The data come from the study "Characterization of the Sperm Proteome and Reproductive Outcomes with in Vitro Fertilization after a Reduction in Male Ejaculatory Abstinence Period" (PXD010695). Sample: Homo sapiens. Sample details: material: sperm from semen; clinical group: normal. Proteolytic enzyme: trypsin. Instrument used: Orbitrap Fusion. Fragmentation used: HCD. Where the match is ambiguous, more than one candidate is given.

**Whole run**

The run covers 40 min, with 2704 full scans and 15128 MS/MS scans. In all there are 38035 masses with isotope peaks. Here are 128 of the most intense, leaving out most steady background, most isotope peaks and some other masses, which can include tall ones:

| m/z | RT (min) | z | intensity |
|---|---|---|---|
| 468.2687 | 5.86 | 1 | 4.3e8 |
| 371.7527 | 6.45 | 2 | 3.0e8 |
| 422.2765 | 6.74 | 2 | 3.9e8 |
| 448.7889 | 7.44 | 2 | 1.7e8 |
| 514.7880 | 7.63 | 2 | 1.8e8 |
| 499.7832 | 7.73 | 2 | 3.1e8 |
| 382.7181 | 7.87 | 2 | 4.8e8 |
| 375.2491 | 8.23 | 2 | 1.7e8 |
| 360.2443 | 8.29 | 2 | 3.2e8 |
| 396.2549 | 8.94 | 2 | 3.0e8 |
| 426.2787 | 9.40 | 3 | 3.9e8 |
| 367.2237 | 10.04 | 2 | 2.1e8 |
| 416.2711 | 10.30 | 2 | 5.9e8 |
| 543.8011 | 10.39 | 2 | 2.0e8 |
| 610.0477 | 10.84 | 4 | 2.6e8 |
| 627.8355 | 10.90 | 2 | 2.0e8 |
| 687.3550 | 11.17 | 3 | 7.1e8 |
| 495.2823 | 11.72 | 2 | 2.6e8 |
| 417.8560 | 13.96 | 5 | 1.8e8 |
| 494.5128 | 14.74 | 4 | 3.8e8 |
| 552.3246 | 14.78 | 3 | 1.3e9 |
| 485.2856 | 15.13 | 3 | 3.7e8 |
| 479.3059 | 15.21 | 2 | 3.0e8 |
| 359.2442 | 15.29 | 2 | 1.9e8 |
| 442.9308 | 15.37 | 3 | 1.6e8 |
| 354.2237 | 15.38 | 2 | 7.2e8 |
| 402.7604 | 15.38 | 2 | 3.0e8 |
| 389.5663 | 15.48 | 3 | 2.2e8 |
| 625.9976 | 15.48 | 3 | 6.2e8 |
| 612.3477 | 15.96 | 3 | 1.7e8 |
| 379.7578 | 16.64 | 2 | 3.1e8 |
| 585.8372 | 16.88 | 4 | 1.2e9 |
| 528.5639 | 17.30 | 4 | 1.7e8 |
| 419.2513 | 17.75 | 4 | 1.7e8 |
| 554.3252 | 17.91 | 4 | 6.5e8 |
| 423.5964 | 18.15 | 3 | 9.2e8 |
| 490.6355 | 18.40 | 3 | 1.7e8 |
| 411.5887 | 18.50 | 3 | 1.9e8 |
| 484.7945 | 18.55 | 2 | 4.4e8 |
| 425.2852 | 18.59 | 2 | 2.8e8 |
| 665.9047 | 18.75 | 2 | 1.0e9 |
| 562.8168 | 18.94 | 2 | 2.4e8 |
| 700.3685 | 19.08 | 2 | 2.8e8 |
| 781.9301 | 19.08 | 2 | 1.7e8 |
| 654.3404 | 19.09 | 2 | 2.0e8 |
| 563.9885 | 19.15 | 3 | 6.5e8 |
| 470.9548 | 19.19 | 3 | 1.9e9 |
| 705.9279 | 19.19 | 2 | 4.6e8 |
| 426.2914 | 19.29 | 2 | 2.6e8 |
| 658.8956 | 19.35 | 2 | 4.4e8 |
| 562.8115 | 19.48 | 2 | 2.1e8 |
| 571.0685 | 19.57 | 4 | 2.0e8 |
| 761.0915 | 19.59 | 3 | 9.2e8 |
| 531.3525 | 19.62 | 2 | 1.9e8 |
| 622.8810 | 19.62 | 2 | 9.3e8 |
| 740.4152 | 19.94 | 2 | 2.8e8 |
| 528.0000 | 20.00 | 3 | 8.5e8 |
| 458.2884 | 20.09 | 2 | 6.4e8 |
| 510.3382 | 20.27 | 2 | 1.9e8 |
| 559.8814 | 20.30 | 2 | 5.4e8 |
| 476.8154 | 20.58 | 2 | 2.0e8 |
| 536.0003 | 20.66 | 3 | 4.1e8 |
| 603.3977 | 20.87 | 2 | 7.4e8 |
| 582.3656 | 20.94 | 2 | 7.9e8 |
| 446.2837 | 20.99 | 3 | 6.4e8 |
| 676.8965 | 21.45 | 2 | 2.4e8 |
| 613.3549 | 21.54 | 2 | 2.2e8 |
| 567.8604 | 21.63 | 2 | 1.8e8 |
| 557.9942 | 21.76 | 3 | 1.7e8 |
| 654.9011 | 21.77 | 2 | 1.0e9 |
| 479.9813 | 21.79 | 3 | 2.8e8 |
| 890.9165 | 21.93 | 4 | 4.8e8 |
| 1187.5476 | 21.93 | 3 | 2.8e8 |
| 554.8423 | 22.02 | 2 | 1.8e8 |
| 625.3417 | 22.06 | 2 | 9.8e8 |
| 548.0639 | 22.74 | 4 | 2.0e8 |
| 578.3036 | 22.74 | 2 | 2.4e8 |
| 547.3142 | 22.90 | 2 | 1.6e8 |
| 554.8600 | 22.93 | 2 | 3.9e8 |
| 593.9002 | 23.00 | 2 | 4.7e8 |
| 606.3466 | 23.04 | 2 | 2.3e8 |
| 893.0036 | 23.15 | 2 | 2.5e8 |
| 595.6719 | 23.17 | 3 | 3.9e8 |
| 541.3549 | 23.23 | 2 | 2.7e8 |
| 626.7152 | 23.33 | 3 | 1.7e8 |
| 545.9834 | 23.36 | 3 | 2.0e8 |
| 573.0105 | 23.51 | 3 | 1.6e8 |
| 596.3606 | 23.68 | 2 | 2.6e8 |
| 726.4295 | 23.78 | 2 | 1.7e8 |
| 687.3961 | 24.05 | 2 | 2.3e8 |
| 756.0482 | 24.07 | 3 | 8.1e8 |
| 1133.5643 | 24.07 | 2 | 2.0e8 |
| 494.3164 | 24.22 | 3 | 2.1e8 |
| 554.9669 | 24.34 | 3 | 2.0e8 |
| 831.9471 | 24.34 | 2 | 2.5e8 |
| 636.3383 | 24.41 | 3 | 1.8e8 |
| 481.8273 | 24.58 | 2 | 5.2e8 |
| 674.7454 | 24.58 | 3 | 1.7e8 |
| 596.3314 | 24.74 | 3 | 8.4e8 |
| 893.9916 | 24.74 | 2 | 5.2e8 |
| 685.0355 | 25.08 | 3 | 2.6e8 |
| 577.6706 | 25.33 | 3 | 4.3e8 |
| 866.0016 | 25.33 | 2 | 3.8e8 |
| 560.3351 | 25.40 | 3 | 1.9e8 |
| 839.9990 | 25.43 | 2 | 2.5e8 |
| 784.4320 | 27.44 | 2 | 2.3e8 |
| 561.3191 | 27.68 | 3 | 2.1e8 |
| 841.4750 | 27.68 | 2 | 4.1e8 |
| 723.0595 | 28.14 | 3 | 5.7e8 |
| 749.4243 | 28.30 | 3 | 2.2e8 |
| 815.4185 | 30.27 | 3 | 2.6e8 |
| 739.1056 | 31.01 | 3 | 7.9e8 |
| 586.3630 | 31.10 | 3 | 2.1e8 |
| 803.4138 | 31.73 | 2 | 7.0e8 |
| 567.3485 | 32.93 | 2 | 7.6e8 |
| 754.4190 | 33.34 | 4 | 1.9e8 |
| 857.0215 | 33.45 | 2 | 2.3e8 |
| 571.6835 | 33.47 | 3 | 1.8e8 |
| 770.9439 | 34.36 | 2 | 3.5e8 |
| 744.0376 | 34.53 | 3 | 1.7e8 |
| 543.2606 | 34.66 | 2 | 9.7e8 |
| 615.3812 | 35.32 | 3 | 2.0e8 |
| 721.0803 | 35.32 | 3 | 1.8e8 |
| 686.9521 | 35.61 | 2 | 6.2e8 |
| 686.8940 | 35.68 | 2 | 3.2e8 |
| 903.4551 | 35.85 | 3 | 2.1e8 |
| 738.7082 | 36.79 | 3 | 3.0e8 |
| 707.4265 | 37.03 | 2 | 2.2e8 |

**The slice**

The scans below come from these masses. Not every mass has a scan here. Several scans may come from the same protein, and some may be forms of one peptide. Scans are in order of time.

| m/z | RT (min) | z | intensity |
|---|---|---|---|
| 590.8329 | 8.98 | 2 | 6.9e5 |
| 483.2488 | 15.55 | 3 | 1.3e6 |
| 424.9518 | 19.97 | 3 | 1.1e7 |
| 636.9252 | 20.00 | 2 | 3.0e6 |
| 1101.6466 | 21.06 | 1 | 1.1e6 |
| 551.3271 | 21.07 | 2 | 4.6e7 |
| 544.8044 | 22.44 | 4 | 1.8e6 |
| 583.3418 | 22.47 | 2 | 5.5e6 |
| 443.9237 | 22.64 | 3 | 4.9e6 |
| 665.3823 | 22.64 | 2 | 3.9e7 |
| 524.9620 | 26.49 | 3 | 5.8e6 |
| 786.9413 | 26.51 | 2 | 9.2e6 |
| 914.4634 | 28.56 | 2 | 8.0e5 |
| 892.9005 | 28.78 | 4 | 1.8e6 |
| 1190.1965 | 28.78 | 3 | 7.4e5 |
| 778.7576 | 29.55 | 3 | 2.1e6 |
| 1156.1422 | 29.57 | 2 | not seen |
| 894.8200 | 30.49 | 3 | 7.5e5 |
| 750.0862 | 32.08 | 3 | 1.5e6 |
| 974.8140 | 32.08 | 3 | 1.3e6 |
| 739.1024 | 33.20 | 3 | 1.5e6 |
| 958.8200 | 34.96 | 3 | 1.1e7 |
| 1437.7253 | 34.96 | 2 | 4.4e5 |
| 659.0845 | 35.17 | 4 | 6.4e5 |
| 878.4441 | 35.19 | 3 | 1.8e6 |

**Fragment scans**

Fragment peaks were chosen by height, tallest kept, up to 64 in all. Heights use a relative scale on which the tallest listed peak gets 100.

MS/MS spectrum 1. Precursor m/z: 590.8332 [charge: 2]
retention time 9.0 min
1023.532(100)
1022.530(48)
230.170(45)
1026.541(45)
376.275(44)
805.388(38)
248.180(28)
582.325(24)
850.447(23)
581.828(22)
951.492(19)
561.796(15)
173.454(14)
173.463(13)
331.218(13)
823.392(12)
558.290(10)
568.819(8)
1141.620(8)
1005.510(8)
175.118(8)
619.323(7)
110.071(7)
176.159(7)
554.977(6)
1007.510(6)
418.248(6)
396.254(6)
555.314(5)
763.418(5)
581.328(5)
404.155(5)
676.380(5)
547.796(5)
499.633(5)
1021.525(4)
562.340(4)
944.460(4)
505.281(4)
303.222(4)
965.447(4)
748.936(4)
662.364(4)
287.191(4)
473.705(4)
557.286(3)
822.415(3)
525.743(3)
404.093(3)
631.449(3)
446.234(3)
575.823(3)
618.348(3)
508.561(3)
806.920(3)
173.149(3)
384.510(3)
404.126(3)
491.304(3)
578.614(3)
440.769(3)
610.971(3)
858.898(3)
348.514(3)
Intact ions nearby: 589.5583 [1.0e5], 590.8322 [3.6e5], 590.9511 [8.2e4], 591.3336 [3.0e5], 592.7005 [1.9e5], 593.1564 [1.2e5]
Interpretation: (+229.16)-TSSNADK(+229.16) - high, 99%
Source protein: Rho-associated protein kinase 1 (ROCK1, Q13464)
Assigned peaks:
intact tag: 230.170
a1+: 303.222
b1+: 331.218
y1+: 376.275
b2+: 418.248
y2+: 491.304
b3+: 505.281
y3+: 562.340
p-H2O++: 581.828
p-NH3++: 582.325
b4+: 619.323
y4+: 676.380
y5+: 763.418
b6+: 805.388
y6+: 850.447

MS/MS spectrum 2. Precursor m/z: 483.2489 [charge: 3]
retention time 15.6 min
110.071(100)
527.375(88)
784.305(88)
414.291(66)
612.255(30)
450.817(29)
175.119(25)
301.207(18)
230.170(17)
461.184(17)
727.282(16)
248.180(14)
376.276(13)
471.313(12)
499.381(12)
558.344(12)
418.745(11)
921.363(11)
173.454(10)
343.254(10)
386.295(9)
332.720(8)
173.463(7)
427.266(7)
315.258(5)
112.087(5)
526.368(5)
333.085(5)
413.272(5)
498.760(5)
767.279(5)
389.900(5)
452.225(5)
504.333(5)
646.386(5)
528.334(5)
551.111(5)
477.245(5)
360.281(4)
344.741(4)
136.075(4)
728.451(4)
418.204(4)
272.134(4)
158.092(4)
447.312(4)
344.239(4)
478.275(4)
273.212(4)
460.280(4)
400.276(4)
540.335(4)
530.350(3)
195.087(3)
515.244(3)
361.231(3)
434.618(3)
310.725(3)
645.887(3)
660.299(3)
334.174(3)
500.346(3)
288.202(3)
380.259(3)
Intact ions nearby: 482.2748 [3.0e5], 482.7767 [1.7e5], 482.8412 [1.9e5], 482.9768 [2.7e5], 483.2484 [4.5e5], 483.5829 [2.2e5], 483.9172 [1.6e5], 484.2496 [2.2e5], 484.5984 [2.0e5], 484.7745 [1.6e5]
Interpretation: (+229.16)-ALLHGN(+0.98)C(+57.02)YNR - high, 99%
Source protein: Carnitine O-palmitoyltransferase 1, muscle isoform (CPT1B, Q92523)
Assigned peaks:
imm H: 110.071
imm R-NH3: 112.087
imm Y: 136.075
y1-NH3+: 158.092
y1+: 175.119
internal HG: 195.087
intact tag: 230.170
y2-NH3+: 272.134
a1+: 273.212
b1+: 301.207
b4++: 332.720
internal GN(+0.98)C(+57.02): 333.085
b5++: 361.231
a2+: 386.295
b2+: 414.291
b6++: 418.745
y3+: 452.225
y7++: 461.184
p-H2O+++: 477.245
b7++: 498.760
a3+: 499.381
b3+: 527.375
y4+: 612.255
y5+: 727.282
y6-NH3+: 767.279
y6+: 784.305
y7+: 921.363

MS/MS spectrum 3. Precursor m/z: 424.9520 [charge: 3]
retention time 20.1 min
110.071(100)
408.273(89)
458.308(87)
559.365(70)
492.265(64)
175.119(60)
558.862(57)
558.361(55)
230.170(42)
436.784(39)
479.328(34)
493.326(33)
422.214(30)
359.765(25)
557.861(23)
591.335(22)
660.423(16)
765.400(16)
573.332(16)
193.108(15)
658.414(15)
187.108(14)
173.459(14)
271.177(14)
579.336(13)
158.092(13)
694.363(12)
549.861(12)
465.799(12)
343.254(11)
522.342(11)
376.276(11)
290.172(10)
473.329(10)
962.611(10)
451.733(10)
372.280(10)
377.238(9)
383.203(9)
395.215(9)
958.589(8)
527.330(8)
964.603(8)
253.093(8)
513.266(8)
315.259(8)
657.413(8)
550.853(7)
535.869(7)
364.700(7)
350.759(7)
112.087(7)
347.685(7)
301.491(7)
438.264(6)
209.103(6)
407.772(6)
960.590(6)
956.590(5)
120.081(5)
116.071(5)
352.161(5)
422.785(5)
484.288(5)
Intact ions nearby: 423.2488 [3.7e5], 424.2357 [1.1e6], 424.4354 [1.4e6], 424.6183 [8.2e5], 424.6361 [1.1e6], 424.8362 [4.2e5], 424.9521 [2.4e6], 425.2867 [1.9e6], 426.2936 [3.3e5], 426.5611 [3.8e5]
Interpretation: (+229.16)-IK(+229.16)N(+0.98)GILR - high, 98%
Source protein: Carnitine O-palmitoyltransferase 1, muscle isoform (CPT1B, Q92523)
Assigned peaks:
imm R-NH3: 112.087
y1-NH3+: 158.092
y1+: 175.119
intact tag: 230.170
y2-NH3+: 271.177
a1+: 315.259
b1+: 343.254
b2++: 350.759
b3++: 408.273
b4++: 436.784
y4+: 458.308
y6++: 465.799
b5++: 493.326
y5+: 573.332

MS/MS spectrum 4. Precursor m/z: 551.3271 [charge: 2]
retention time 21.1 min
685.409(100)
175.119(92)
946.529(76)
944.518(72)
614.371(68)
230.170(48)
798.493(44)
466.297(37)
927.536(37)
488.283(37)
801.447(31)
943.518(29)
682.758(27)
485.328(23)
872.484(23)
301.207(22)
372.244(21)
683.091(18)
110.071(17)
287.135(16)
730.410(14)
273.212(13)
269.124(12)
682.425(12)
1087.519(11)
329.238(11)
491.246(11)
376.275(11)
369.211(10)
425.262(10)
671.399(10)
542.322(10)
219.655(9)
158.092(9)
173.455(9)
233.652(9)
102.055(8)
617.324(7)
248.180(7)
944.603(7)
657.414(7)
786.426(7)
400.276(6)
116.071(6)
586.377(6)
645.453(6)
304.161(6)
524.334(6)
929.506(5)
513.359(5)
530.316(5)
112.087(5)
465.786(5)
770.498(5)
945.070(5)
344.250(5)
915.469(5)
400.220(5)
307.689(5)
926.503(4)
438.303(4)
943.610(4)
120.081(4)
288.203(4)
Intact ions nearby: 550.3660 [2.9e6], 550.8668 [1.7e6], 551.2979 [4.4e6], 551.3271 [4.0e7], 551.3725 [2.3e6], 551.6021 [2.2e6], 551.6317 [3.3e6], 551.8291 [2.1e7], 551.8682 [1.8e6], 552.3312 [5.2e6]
Interpretation: (+229.16)-AALEAIER - high, 99%
Source protein: Carnitine O-palmitoyltransferase 1, muscle isoform (CPT1B, Q92523)
Assigned peaks:
imm E: 102.055
imm R-NH3: 112.087
y1-NH3+: 158.092
y1+: 175.119
intact tag: 230.170
a1+: 273.212
y2-NH3+: 287.135
b1+: 301.207
y2+: 304.161
a2+: 344.250
b2+: 372.244
y3-NH3+: 400.220
b3+: 485.328
y4+: 488.283
p-H2O++: 542.322
a4+: 586.377
b4+: 614.371
y5+: 617.324
a5+: 657.414
b5+: 685.409
y6+: 730.410
a6+: 770.498
b6+: 798.493
y7+: 801.447
b7+: 927.536

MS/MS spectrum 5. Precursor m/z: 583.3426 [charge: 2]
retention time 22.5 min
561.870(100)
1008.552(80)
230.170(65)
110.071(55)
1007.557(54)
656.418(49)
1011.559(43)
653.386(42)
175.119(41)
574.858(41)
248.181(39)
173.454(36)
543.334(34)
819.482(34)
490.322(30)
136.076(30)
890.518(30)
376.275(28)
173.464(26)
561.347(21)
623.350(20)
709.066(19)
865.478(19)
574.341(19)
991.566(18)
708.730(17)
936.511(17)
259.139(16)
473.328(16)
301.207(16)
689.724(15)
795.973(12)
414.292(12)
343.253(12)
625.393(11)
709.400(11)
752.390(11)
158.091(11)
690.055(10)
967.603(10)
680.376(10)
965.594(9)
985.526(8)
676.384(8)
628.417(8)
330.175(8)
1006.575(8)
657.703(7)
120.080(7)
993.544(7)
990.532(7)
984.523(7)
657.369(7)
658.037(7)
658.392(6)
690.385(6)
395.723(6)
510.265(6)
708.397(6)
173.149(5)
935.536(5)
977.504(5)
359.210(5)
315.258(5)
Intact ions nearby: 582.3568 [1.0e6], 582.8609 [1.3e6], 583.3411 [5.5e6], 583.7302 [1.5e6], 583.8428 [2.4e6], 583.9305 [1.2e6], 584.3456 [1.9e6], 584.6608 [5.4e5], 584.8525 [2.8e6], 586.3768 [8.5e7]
Interpretation: (+229.16)-ALEIYATR - high, 99%
Source protein: Kinesin light chain 2 (KLC2, Q9H0B6)
Assigned peaks:
imm Y: 136.076
y1-NH3+: 158.091
y1+: 175.119
intact tag: 230.170
y2-NH3+: 259.139
b1+: 301.207
y3-NH3+: 330.175
b2+: 414.292
y4+: 510.265
b3+: 543.334
p-H2O++: 574.341
y5+: 623.350
b4+: 656.418
y6+: 752.390
b5+: 819.482
y7+: 865.478
b6+: 890.518
b7+: 991.566

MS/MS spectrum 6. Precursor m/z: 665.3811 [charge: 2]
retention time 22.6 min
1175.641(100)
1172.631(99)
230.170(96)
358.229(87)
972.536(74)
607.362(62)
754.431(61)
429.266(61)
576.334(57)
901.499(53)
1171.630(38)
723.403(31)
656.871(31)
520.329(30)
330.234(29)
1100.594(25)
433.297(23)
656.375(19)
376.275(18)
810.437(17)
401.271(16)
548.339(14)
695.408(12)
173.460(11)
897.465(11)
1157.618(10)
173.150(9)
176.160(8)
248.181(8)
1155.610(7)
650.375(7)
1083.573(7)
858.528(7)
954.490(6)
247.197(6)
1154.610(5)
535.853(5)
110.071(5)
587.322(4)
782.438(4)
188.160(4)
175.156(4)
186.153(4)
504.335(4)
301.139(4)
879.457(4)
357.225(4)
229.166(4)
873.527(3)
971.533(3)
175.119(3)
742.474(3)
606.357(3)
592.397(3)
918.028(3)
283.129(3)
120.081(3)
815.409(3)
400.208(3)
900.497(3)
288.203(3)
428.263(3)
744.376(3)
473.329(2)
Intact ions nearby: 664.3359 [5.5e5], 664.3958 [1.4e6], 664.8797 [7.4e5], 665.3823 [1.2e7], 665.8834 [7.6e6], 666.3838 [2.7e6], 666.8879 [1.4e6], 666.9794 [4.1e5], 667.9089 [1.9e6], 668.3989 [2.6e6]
Interpretation: (+229.16)-QAFFSSGK(+229.16) - high, 99%
Source protein: Carnitine O-palmitoyltransferase 1, muscle isoform (CPT1B, Q92523)
Assigned peaks:
imm F: 120.081
intact tag: 230.170
a1+: 330.234
b1+: 358.229
y1+: 376.275
a2+: 401.271
b2+: 429.266
y2+: 433.297
y3+: 520.329
a3+: 548.339
b3+: 576.334
y4+: 607.362
p-H2O++: 656.375
p-NH3++: 656.871
a4+: 695.408
b4+: 723.403
y5+: 754.431
a5+: 782.438
b5+: 810.437
b6-H2O+: 879.457
b6+: 897.465
y6+: 901.499
b7+: 954.490
y7+: 972.536

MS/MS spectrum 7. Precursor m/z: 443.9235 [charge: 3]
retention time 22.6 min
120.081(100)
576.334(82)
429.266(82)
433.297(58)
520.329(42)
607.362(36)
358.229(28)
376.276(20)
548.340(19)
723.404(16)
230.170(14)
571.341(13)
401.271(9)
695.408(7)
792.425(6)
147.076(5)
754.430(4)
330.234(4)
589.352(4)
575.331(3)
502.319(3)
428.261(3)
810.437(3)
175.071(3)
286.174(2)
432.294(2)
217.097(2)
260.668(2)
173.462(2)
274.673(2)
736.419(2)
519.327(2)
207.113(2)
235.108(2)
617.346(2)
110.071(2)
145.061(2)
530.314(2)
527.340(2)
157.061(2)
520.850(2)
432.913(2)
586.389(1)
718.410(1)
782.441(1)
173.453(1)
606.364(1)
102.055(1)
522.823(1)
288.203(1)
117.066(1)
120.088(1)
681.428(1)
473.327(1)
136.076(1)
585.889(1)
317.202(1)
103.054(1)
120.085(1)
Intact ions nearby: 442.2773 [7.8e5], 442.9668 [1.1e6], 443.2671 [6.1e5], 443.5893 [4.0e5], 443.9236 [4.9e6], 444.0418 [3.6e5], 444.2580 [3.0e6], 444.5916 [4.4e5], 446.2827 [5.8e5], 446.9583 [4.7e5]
The same neutral mass as scan 6, in a different charge state and at about the same time. The peaks in common include that scan's b3+, b4+, b5+, y1+, y2+, y3+, y4+ and y5+.
Interpretation: (+229.16)-QAFFSSGK(+229.16) - high, 99%
Source protein: Carnitine O-palmitoyltransferase 1, muscle isoform (CPT1B, Q92523)
Assigned peaks:
internal SG-CO: 117.066
imm F: 120.081
internal SG: 145.061
internal SS-CO: 147.076
internal SS-H2O: 157.061
internal SS: 175.071
internal FS-CO: 207.113
internal FS-H2O: 217.097
intact tag: 230.170
internal FS: 235.108
y3++: 260.668
a1+: 330.234
b1+: 358.229
y1+: 376.276
a2+: 401.271
b2+: 429.266
y2+: 433.297
y3-H2O+: 502.319
y3+: 520.329
a3+: 548.340
b3+: 576.334
y4-H2O+: 589.352
y4+: 607.362
a4+: 695.408
b4+: 723.404
y5-H2O+: 736.419
y5+: 754.430
a5+: 782.441
b5-H2O+: 792.425
b5+: 810.437

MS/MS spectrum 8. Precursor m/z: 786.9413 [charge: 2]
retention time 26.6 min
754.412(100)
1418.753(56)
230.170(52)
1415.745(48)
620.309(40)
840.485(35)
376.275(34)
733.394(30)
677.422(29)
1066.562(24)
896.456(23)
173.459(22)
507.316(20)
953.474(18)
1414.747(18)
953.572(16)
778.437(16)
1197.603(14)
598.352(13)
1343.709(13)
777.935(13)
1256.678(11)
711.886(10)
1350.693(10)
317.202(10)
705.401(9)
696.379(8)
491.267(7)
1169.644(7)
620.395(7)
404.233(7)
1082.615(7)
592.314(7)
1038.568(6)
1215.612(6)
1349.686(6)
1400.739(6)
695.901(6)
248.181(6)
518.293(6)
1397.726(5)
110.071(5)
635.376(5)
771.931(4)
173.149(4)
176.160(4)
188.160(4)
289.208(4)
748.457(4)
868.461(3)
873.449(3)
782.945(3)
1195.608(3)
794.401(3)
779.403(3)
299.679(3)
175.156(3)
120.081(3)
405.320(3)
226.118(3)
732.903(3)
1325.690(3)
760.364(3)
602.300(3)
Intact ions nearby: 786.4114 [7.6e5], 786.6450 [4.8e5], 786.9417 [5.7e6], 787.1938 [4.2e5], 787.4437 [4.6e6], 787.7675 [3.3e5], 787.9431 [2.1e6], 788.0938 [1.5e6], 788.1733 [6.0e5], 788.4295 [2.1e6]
Interpretation: (+229.16)-SSSEIYGLMK(+229.16) - high, 99%
Source protein: Glycerol kinase 3 (GK3, Q14409) (or a close relative)
Assigned peaks:
intact tag: 230.170
a1+: 289.208
b1+: 317.202
y1+: 376.275
b2+: 404.233
b3+: 491.267
y2+: 507.316
a4+: 592.314
b4-H2O+: 602.300
b4+: 620.309
y3+: 620.395
y4+: 677.422
a5+: 705.401
b5+: 733.394
p-H2O++: 777.935
p-H2O++ M+1: 778.437
y5+: 840.485
a6+: 868.461
b6+: 896.456
b7+: 953.474
y6+: 953.572
a8+: 1038.568
b8+: 1066.562
y7+: 1082.615
y8+: 1169.644
b9+: 1197.603
y9+: 1256.678

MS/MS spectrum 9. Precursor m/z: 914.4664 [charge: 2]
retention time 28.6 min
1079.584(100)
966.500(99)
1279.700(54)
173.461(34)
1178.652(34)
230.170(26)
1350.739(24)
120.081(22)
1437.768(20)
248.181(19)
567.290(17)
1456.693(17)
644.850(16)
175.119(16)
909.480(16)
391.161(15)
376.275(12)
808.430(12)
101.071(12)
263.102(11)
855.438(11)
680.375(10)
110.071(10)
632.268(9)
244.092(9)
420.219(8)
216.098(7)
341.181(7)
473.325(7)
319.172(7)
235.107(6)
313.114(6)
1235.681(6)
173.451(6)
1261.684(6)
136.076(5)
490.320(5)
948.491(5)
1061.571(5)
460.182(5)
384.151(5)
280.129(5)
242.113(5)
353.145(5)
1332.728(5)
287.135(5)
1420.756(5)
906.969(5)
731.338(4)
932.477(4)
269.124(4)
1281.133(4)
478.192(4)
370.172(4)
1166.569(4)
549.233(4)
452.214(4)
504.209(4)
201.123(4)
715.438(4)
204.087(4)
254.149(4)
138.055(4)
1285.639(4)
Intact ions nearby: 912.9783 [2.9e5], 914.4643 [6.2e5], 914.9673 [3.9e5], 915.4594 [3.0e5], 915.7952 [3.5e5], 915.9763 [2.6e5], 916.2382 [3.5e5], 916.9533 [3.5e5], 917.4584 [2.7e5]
Interpretation: FDQSATVLGTQIFTSGR - high, 99%
Source protein: Probable E3 ubiquitin-protein ligase TRIML1 (TRIML1, Q8N9V2)
Assigned peaks:
imm Q: 101.071
imm F: 120.081
y1+: 175.119
internal TV: 201.123
internal QS: 216.098
a2+: 235.107
internal DQ: 244.092
b2+: 263.102
internal QSA-H2O: 269.124
internal QSA: 287.135
y3+: 319.172
b3+: 391.161
y4+: 420.219
b4-H2O+: 460.182
b4+: 478.192
b5+: 549.233
y5+: 567.290
b6-H2O+: 632.268
y6+: 680.375
b7-H2O+: 731.338
y7+: 808.430
y8+: 909.480
y9-H2O+: 948.491
y9+: 966.500
y10-H2O+: 1061.571
y10+: 1079.584
y11+: 1178.652
y12-H2O+: 1261.684
y12+: 1279.700
y13-H2O+: 1332.728
y13+: 1350.739
y14+: 1437.768

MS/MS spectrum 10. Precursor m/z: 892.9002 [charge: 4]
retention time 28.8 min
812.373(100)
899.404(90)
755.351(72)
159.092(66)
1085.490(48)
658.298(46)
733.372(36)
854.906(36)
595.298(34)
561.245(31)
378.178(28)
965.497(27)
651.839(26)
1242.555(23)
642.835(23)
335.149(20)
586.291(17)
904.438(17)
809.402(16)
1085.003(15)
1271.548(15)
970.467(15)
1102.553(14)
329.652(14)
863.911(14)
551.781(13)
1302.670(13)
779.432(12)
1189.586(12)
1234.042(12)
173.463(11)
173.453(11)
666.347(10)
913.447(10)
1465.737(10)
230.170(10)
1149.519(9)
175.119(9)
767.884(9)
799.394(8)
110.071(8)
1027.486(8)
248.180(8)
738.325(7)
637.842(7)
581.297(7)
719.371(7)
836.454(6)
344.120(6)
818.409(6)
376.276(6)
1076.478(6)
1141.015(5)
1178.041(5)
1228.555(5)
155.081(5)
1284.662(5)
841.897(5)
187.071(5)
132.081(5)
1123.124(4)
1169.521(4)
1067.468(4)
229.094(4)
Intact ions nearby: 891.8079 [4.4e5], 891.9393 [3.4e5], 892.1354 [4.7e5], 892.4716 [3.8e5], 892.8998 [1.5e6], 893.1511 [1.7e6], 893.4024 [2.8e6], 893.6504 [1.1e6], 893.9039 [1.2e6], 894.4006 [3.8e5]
Interpretation: (+229.16)-GFTMIGEHSIYC(+57.02)TVNNDEGEWSGPPPEC(+57.02)R - high, 99%
Source protein: Complement decay-accelerating factor (CD55, P08174)
Assigned peaks:
imm H: 110.071
internal GP: 155.081
imm W: 159.092
y1+: 175.119
internal GE: 187.071
internal NN: 229.094
intact tag: 230.170
y5++: 329.652
y2+: 335.149
internal NND: 344.120
y6++: 378.178
b8++: 551.781
y4+: 561.245
b9-H2O++: 586.291
b9++: 595.298
b10-H2O++: 642.835
b10++: 651.839
y5+: 658.298
b4+: 666.347
b11++: 733.372
y6-NH3+: 738.325
y6+: 755.351
b5+: 779.432
y7+: 812.373
b6+: 836.454
b13-H2O++: 854.906
b13++: 863.911
y8+: 899.404
b14-H2O++: 904.438
b14++: 913.447
b7+: 965.497
b15++: 970.467
b16++: 1027.486
y9-H2O+: 1067.468
b17-NH3++: 1076.478
b17++: 1085.003
y9+: 1085.490
b8+: 1102.553
b18-NH3++: 1141.015
b18++: 1149.519
b19-NH3++: 1169.521
b19++: 1178.041
b9+: 1189.586
b20++: 1242.555
y11+: 1271.548
b10-H2O+: 1284.662
b10+: 1302.670
b11+: 1465.737

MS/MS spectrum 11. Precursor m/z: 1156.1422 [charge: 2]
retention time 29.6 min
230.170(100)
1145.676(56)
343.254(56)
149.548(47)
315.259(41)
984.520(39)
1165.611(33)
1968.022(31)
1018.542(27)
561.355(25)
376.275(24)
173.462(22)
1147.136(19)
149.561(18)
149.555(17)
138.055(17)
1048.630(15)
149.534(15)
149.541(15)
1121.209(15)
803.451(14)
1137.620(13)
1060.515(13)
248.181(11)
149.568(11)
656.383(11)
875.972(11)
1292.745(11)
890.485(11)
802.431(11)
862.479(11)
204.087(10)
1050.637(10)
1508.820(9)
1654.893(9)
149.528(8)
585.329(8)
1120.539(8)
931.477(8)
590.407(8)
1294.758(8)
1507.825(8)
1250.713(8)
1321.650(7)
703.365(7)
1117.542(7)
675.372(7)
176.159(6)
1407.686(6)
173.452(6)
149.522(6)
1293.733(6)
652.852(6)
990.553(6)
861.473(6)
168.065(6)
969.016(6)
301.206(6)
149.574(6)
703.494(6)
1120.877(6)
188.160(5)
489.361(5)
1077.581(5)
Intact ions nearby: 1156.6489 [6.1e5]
Interpretation: no confident match

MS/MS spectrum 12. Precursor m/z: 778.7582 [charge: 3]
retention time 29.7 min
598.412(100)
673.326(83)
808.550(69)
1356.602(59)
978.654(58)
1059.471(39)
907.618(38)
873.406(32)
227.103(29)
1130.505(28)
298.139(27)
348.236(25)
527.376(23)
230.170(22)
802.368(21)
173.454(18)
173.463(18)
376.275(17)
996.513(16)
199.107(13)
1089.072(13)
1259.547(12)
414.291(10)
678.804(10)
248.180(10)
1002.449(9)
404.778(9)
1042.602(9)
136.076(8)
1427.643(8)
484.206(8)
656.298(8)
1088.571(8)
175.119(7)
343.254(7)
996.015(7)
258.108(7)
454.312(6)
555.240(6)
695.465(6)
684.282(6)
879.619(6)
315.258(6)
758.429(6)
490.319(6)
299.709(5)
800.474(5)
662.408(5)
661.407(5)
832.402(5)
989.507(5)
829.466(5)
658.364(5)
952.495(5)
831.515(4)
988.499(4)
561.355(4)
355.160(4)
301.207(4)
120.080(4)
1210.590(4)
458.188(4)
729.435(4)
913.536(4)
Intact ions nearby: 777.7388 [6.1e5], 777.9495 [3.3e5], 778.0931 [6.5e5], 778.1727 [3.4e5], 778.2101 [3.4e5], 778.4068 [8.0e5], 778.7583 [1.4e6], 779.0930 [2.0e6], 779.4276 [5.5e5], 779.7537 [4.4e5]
Interpretation: (+229.16)-ALLAPLVAPEAGEAEPGSQER - high, 99%
Source protein: Kinesin light chain 2 (KLC2, Q9H0B6)
Assigned peaks:
y1+: 175.119
internal PE-CO: 199.107
internal PE: 227.103
intact tag: 230.170
internal QE: 258.108
internal APE: 298.139
b1+: 301.207
internal PEAG: 355.160
b2+: 414.291
internal PEAGE: 484.206
b3+: 527.376
internal PEAGEA: 555.240
b4+: 598.412
y6-NH3+: 656.298
y6+: 673.326
y13++: 678.804
b5+: 695.465
y7+: 802.368
b6+: 808.550
y8+: 873.406
a7+: 879.619
b7+: 907.618
b8+: 978.654
y9+: 1002.449
y10+: 1059.471
y11+: 1130.505
y12+: 1259.547
y13+: 1356.602
y14+: 1427.643
Apparently also in the isolation window: (+229.16)-ADIEVAC(+57.02)YGYEGIDAVK(+229.16) (3+), giving y1+ 376.275, b4+ 658.364, y4+ 661.407, y6+ 831.515, b7+ 988.499

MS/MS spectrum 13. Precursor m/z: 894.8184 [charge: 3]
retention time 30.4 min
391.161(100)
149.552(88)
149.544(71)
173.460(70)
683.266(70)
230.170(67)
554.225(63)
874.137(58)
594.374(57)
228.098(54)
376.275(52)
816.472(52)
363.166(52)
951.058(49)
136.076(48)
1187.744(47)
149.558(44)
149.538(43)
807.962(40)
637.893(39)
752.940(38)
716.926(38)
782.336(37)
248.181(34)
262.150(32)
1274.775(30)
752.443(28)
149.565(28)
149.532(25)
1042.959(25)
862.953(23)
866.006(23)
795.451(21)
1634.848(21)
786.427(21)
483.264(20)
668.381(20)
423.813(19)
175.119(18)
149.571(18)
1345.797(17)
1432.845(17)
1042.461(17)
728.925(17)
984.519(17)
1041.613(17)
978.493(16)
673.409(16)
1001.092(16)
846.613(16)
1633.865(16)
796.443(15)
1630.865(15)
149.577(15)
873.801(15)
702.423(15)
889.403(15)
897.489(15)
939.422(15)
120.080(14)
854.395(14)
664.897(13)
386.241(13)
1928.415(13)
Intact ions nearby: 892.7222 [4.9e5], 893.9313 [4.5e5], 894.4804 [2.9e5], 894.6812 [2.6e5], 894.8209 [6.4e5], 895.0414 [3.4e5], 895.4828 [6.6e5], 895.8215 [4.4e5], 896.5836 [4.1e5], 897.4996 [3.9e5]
Interpretation: (+42.01)-ANYYEVLGVQASASPEDIK(+229.16)K(+229.16) - high, 99%
Source protein: DnaJ homolog subfamily B member 8 (DNAJB8, Q8NHS0)
Assigned peaks:
imm Y: 136.076
b2+: 228.098
intact tag: 230.170
a3+: 363.166
y1+: 376.275
b3+: 391.161
y3++: 423.813
b4+: 554.225
y6++: 594.374
y7++: 637.893
y8-NH3++: 664.897
y8++: 673.409
b5+: 683.266
y9++: 716.926
y10++: 752.443
y10++ M+1: 752.940
b6+: 782.336
y11-NH3++: 807.962
y11++: 816.472
y3+: 846.613
y12++: 866.006
y14++: 951.058
y6+: 1187.744
y7+: 1274.775
y8+: 1345.797
y9+: 1432.845

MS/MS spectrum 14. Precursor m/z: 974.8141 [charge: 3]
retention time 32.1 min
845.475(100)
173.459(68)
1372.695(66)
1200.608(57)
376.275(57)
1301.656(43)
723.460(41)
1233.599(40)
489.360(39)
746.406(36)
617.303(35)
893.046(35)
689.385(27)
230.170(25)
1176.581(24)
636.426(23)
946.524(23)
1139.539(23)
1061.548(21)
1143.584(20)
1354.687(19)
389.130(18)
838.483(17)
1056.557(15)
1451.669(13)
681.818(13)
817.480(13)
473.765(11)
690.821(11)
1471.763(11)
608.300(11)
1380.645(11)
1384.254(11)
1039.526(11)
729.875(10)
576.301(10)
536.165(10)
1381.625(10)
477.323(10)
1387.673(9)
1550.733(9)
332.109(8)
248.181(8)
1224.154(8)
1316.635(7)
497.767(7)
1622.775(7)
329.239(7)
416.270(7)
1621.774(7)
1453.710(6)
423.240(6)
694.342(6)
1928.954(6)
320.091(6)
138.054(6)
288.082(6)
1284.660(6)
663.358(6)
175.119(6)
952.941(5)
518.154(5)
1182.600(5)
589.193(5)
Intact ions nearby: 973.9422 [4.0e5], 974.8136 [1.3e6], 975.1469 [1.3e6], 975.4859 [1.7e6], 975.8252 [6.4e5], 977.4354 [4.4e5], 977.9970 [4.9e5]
Interpretation: (+229.16)-VSC(+57.02)LGVTDDGM(+15.99)AVATGSW(+31.99)DSFLK(+229.16) - fairly high, 90%
Source protein: Guanine nucleotide-binding protein G(I)/G(S)/G(T) subunit beta-2 (GNB2, P62879) (or a close relative)
Assigned peaks:
intact tag: 230.170
internal DDG: 288.082
internal DGM(+15.99): 320.091
b1+: 329.239
internal TDD: 332.109
y1+: 376.275
internal TDDG: 389.130
b2+: 416.270
y2+: 489.360
b3+: 576.301
y3+: 636.426
b4+: 689.385
y4+: 723.460
b5+: 746.406
a6+: 817.480
y5+: 838.483
b6+: 845.475
b7+: 946.524
y6-NH3+: 1039.526
y6+: 1056.557
b8+: 1061.548
y7+: 1143.584
b9+: 1176.581
y8-H2O+: 1182.600
y8+: 1200.608
b10+: 1233.599
y9+: 1301.656
b11-CH4SO+: 1316.635
y10-H2O+: 1354.687
y10+: 1372.695
b11+: 1380.645
b12-CH4SO+: 1387.673
b12+: 1451.669
y11+: 1471.763
b13+: 1550.733
b14+: 1621.774
b14+ M+1: 1622.775

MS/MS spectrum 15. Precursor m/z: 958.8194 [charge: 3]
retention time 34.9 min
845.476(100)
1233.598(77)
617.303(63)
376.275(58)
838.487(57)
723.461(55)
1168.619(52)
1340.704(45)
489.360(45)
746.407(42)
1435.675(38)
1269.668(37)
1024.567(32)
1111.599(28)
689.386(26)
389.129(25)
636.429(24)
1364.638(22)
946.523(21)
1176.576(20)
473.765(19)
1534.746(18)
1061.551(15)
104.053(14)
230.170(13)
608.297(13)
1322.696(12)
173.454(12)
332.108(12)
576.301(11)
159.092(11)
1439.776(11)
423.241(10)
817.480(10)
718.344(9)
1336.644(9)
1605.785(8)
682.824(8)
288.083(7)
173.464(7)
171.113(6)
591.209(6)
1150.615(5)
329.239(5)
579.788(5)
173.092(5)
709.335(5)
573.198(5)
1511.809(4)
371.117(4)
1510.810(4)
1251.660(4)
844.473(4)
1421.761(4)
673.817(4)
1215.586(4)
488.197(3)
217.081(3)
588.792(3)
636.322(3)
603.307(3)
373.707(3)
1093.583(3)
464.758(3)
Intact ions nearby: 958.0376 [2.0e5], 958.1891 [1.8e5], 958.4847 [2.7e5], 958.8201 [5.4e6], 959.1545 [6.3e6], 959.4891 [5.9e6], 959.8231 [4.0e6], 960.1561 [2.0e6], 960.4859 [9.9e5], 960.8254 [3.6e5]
Compared with scan 14, the neutral mass is about 47.98 Da lighter. Shared peaks include scan 14's b8+, b9+, b10+, y1+, y2+, y3+, y4+ and y5+.
Interpretation: (+229.16)-VSC(+57.02)LGVTDDGMAVATGSWDSFLK(+229.16) - high, 99%
Source protein: Guanine nucleotide-binding protein G(I)/G(S)/G(T) subunit beta-2 (GNB2, P62879) (or a close relative)
Assigned peaks:
imm M: 104.053
imm W: 159.092
internal LG: 171.113
internal AT: 173.092
internal TD: 217.081
intact tag: 230.170
internal DDG: 288.083
b1+: 329.239
internal TDD: 332.108
y1+: 376.275
internal TDDG: 389.129
y2+: 489.360
b3+: 576.301
y3+: 636.429
b4+: 689.386
y4+: 723.461
b5+: 746.407
a6+: 817.480
y5+: 838.487
b6+: 845.476
b7+: 946.523
y6+: 1024.567
b8+: 1061.551
y7-H2O+: 1093.583
y7+: 1111.599
y8-H2O+: 1150.615
y8+: 1168.619
b9+: 1176.576
b10-H2O+: 1215.586
b10+: 1233.598
y9-H2O+: 1251.660
y9+: 1269.668
y10-H2O+: 1322.696
a11+: 1336.644
y10+: 1340.704
b11+: 1364.638
y11-H2O+: 1421.761
b12+: 1435.675
y11+: 1439.776
y12+: 1510.810
y12+ M+1: 1511.809
b13+: 1534.746
b14+: 1605.785

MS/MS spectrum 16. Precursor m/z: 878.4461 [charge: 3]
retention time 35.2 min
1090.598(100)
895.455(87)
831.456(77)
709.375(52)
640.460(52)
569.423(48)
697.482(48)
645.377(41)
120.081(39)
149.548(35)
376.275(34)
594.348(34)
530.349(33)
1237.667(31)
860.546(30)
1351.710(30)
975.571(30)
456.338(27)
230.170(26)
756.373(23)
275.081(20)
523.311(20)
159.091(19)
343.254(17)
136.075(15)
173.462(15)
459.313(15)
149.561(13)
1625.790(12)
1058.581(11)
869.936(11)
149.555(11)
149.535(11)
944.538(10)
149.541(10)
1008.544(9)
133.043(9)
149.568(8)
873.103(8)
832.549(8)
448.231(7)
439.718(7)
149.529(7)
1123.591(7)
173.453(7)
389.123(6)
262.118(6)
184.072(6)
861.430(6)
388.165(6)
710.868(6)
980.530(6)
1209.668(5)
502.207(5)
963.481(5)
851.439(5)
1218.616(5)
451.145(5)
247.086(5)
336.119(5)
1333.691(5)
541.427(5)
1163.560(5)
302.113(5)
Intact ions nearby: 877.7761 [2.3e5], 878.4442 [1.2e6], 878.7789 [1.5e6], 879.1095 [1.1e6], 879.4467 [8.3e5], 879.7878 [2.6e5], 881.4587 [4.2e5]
Interpretation: (+229.16)-LLLAGYDDFNC(+57.02)NIWDAM(+15.99)K(+229.16) - high, 99%
Source protein: Guanine nucleotide-binding protein G(I)/G(S)/G(T) subunit beta-2 (GNB2, P62879)
Assigned peaks:
imm F: 120.081
imm C(cam): 133.043
imm Y: 136.075
imm W: 159.091
intact tag: 230.170
internal NC(+57.02)-CO: 247.086
internal FN: 262.118
internal NC(+57.02): 275.081
internal WD: 302.113
internal GYD: 336.119
b1+: 343.254
y1+: 376.275
internal C(+57.02)NI: 388.165
internal NC(+57.02)N: 389.123
y5-NH3++: 439.718
y5++: 448.231
internal GYDD: 451.145
b2+: 456.338
y2-CH4SO+: 459.313
internal NC(+57.02)NI: 502.207
y2+: 523.311
y3-CH4SO+: 530.349
a3+: 541.427
b3+: 569.423
y3+: 594.348
b4+: 640.460
y4-CH4SO+: 645.377
b5+: 697.482
y4+: 709.375
y5-CH4SO+: 831.456
a6+: 832.549
b6+: 860.546
y5+: 895.455
y6-CH4SO+: 944.538
b7+: 975.571
y6+: 1008.544
y7-CH4SO+: 1058.581
b8+: 1090.598
a9+: 1209.668
y8-CH4SO+: 1218.616
b9+: 1237.667
b10-H2O+: 1333.691
b10+: 1351.710
b12+: 1625.790

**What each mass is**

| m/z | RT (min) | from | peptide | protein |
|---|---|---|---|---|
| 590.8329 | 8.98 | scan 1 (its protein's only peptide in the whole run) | (+229.16)-TSSNADK(+229.16) | ROCK1 (rests on one peptide) |
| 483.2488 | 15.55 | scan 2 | (+229.16)-ALLHGN(+0.98)C(+57.02)YNR | CPT1B |
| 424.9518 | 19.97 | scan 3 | (+229.16)-IK(+229.16)N(+0.98)GILR | CPT1B |
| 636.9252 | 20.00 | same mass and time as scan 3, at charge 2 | (+229.16)-IK(+229.16)N(+0.98)GILR | CPT1B |
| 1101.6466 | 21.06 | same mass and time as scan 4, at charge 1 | (+229.16)-AALEAIER | CPT1B |
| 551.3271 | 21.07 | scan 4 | (+229.16)-AALEAIER | CPT1B |
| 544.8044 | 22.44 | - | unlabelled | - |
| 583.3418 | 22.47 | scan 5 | (+229.16)-ALEIYATR | KLC2 |
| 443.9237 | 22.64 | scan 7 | (+229.16)-QAFFSSGK(+229.16) | CPT1B |
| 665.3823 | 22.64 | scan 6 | (+229.16)-QAFFSSGK(+229.16) | CPT1B |
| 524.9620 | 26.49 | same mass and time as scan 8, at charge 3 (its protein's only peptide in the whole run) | (+229.16)-SSSEIYGLMK(+229.16) | GK3 (or a close relative) (rests on one peptide) |
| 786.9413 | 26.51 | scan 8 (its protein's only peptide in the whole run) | (+229.16)-SSSEIYGLMK(+229.16) | GK3 (or a close relative) (rests on one peptide) |
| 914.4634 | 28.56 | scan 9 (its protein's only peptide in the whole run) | FDQSATVLGTQIFTSGR | TRIML1 (rests on one peptide) |
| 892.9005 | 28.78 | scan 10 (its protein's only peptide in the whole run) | (+229.16)-GFTMIGEHSIYC(+57.02)TVNNDEGEWSGPPPEC(+57.02)R | CD55 (rests on one peptide) |
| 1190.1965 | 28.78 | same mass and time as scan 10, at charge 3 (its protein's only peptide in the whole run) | (+229.16)-GFTMIGEHSIYC(+57.02)TVNNDEGEWSGPPPEC(+57.02)R | CD55 (rests on one peptide) |
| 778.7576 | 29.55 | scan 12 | (+229.16)-ALLAPLVAPEAGEAEPGSQER | KLC2 |
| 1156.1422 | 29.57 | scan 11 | unlabelled | - |
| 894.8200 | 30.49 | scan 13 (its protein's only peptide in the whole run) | (+42.01)-ANYYEVLGVQASASPEDIK(+229.16)K(+229.16) | DNAJB8 (rests on one peptide) |
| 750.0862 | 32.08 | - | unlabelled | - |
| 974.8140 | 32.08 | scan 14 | (+229.16)-VSC(+57.02)LGVTDDGM(+15.99)AVATGSW(+31.99)DSFLK(+229.16) | GNB2 (or a close relative) |
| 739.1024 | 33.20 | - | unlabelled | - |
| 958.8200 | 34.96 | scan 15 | (+229.16)-VSC(+57.02)LGVTDDGMAVATGSWDSFLK(+229.16) | GNB2 (or a close relative) |
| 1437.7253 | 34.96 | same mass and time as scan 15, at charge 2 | (+229.16)-VSC(+57.02)LGVTDDGMAVATGSWDSFLK(+229.16) | GNB2 (or a close relative) |
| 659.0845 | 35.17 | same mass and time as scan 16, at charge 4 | (+229.16)-LLLAGYDDFNC(+57.02)NIWDAM(+15.99)K(+229.16) | GNB2 |
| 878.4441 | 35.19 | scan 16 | (+229.16)-LLLAGYDDFNC(+57.02)NIWDAM(+15.99)K(+229.16) | GNB2 |

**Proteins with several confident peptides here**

- Scans 2, 3, 4, 6 and 7: 4 peptides of Carnitine O-palmitoyltransferase 1, muscle isoform (CPT1B, Q92523). These scans cover residues 46-52, 397-404, 407-414 and 442-451 of its 772 residues.
- Scans 5 and 12: 2 peptides of Kinesin light chain 2 (KLC2, Q9H0B6). These scans cover residues 37-57 and 350-357 of its 622 residues.
- Scans 14, 15 and 16: 2 peptides of Guanine nucleotide-binding protein G(I)/G(S)/G(T) subunit beta-2 (GNB2, P62879). These scans cover residues 284-301 and 315-337 of its 340 residues. 1 of the peptides could also come from a close relative.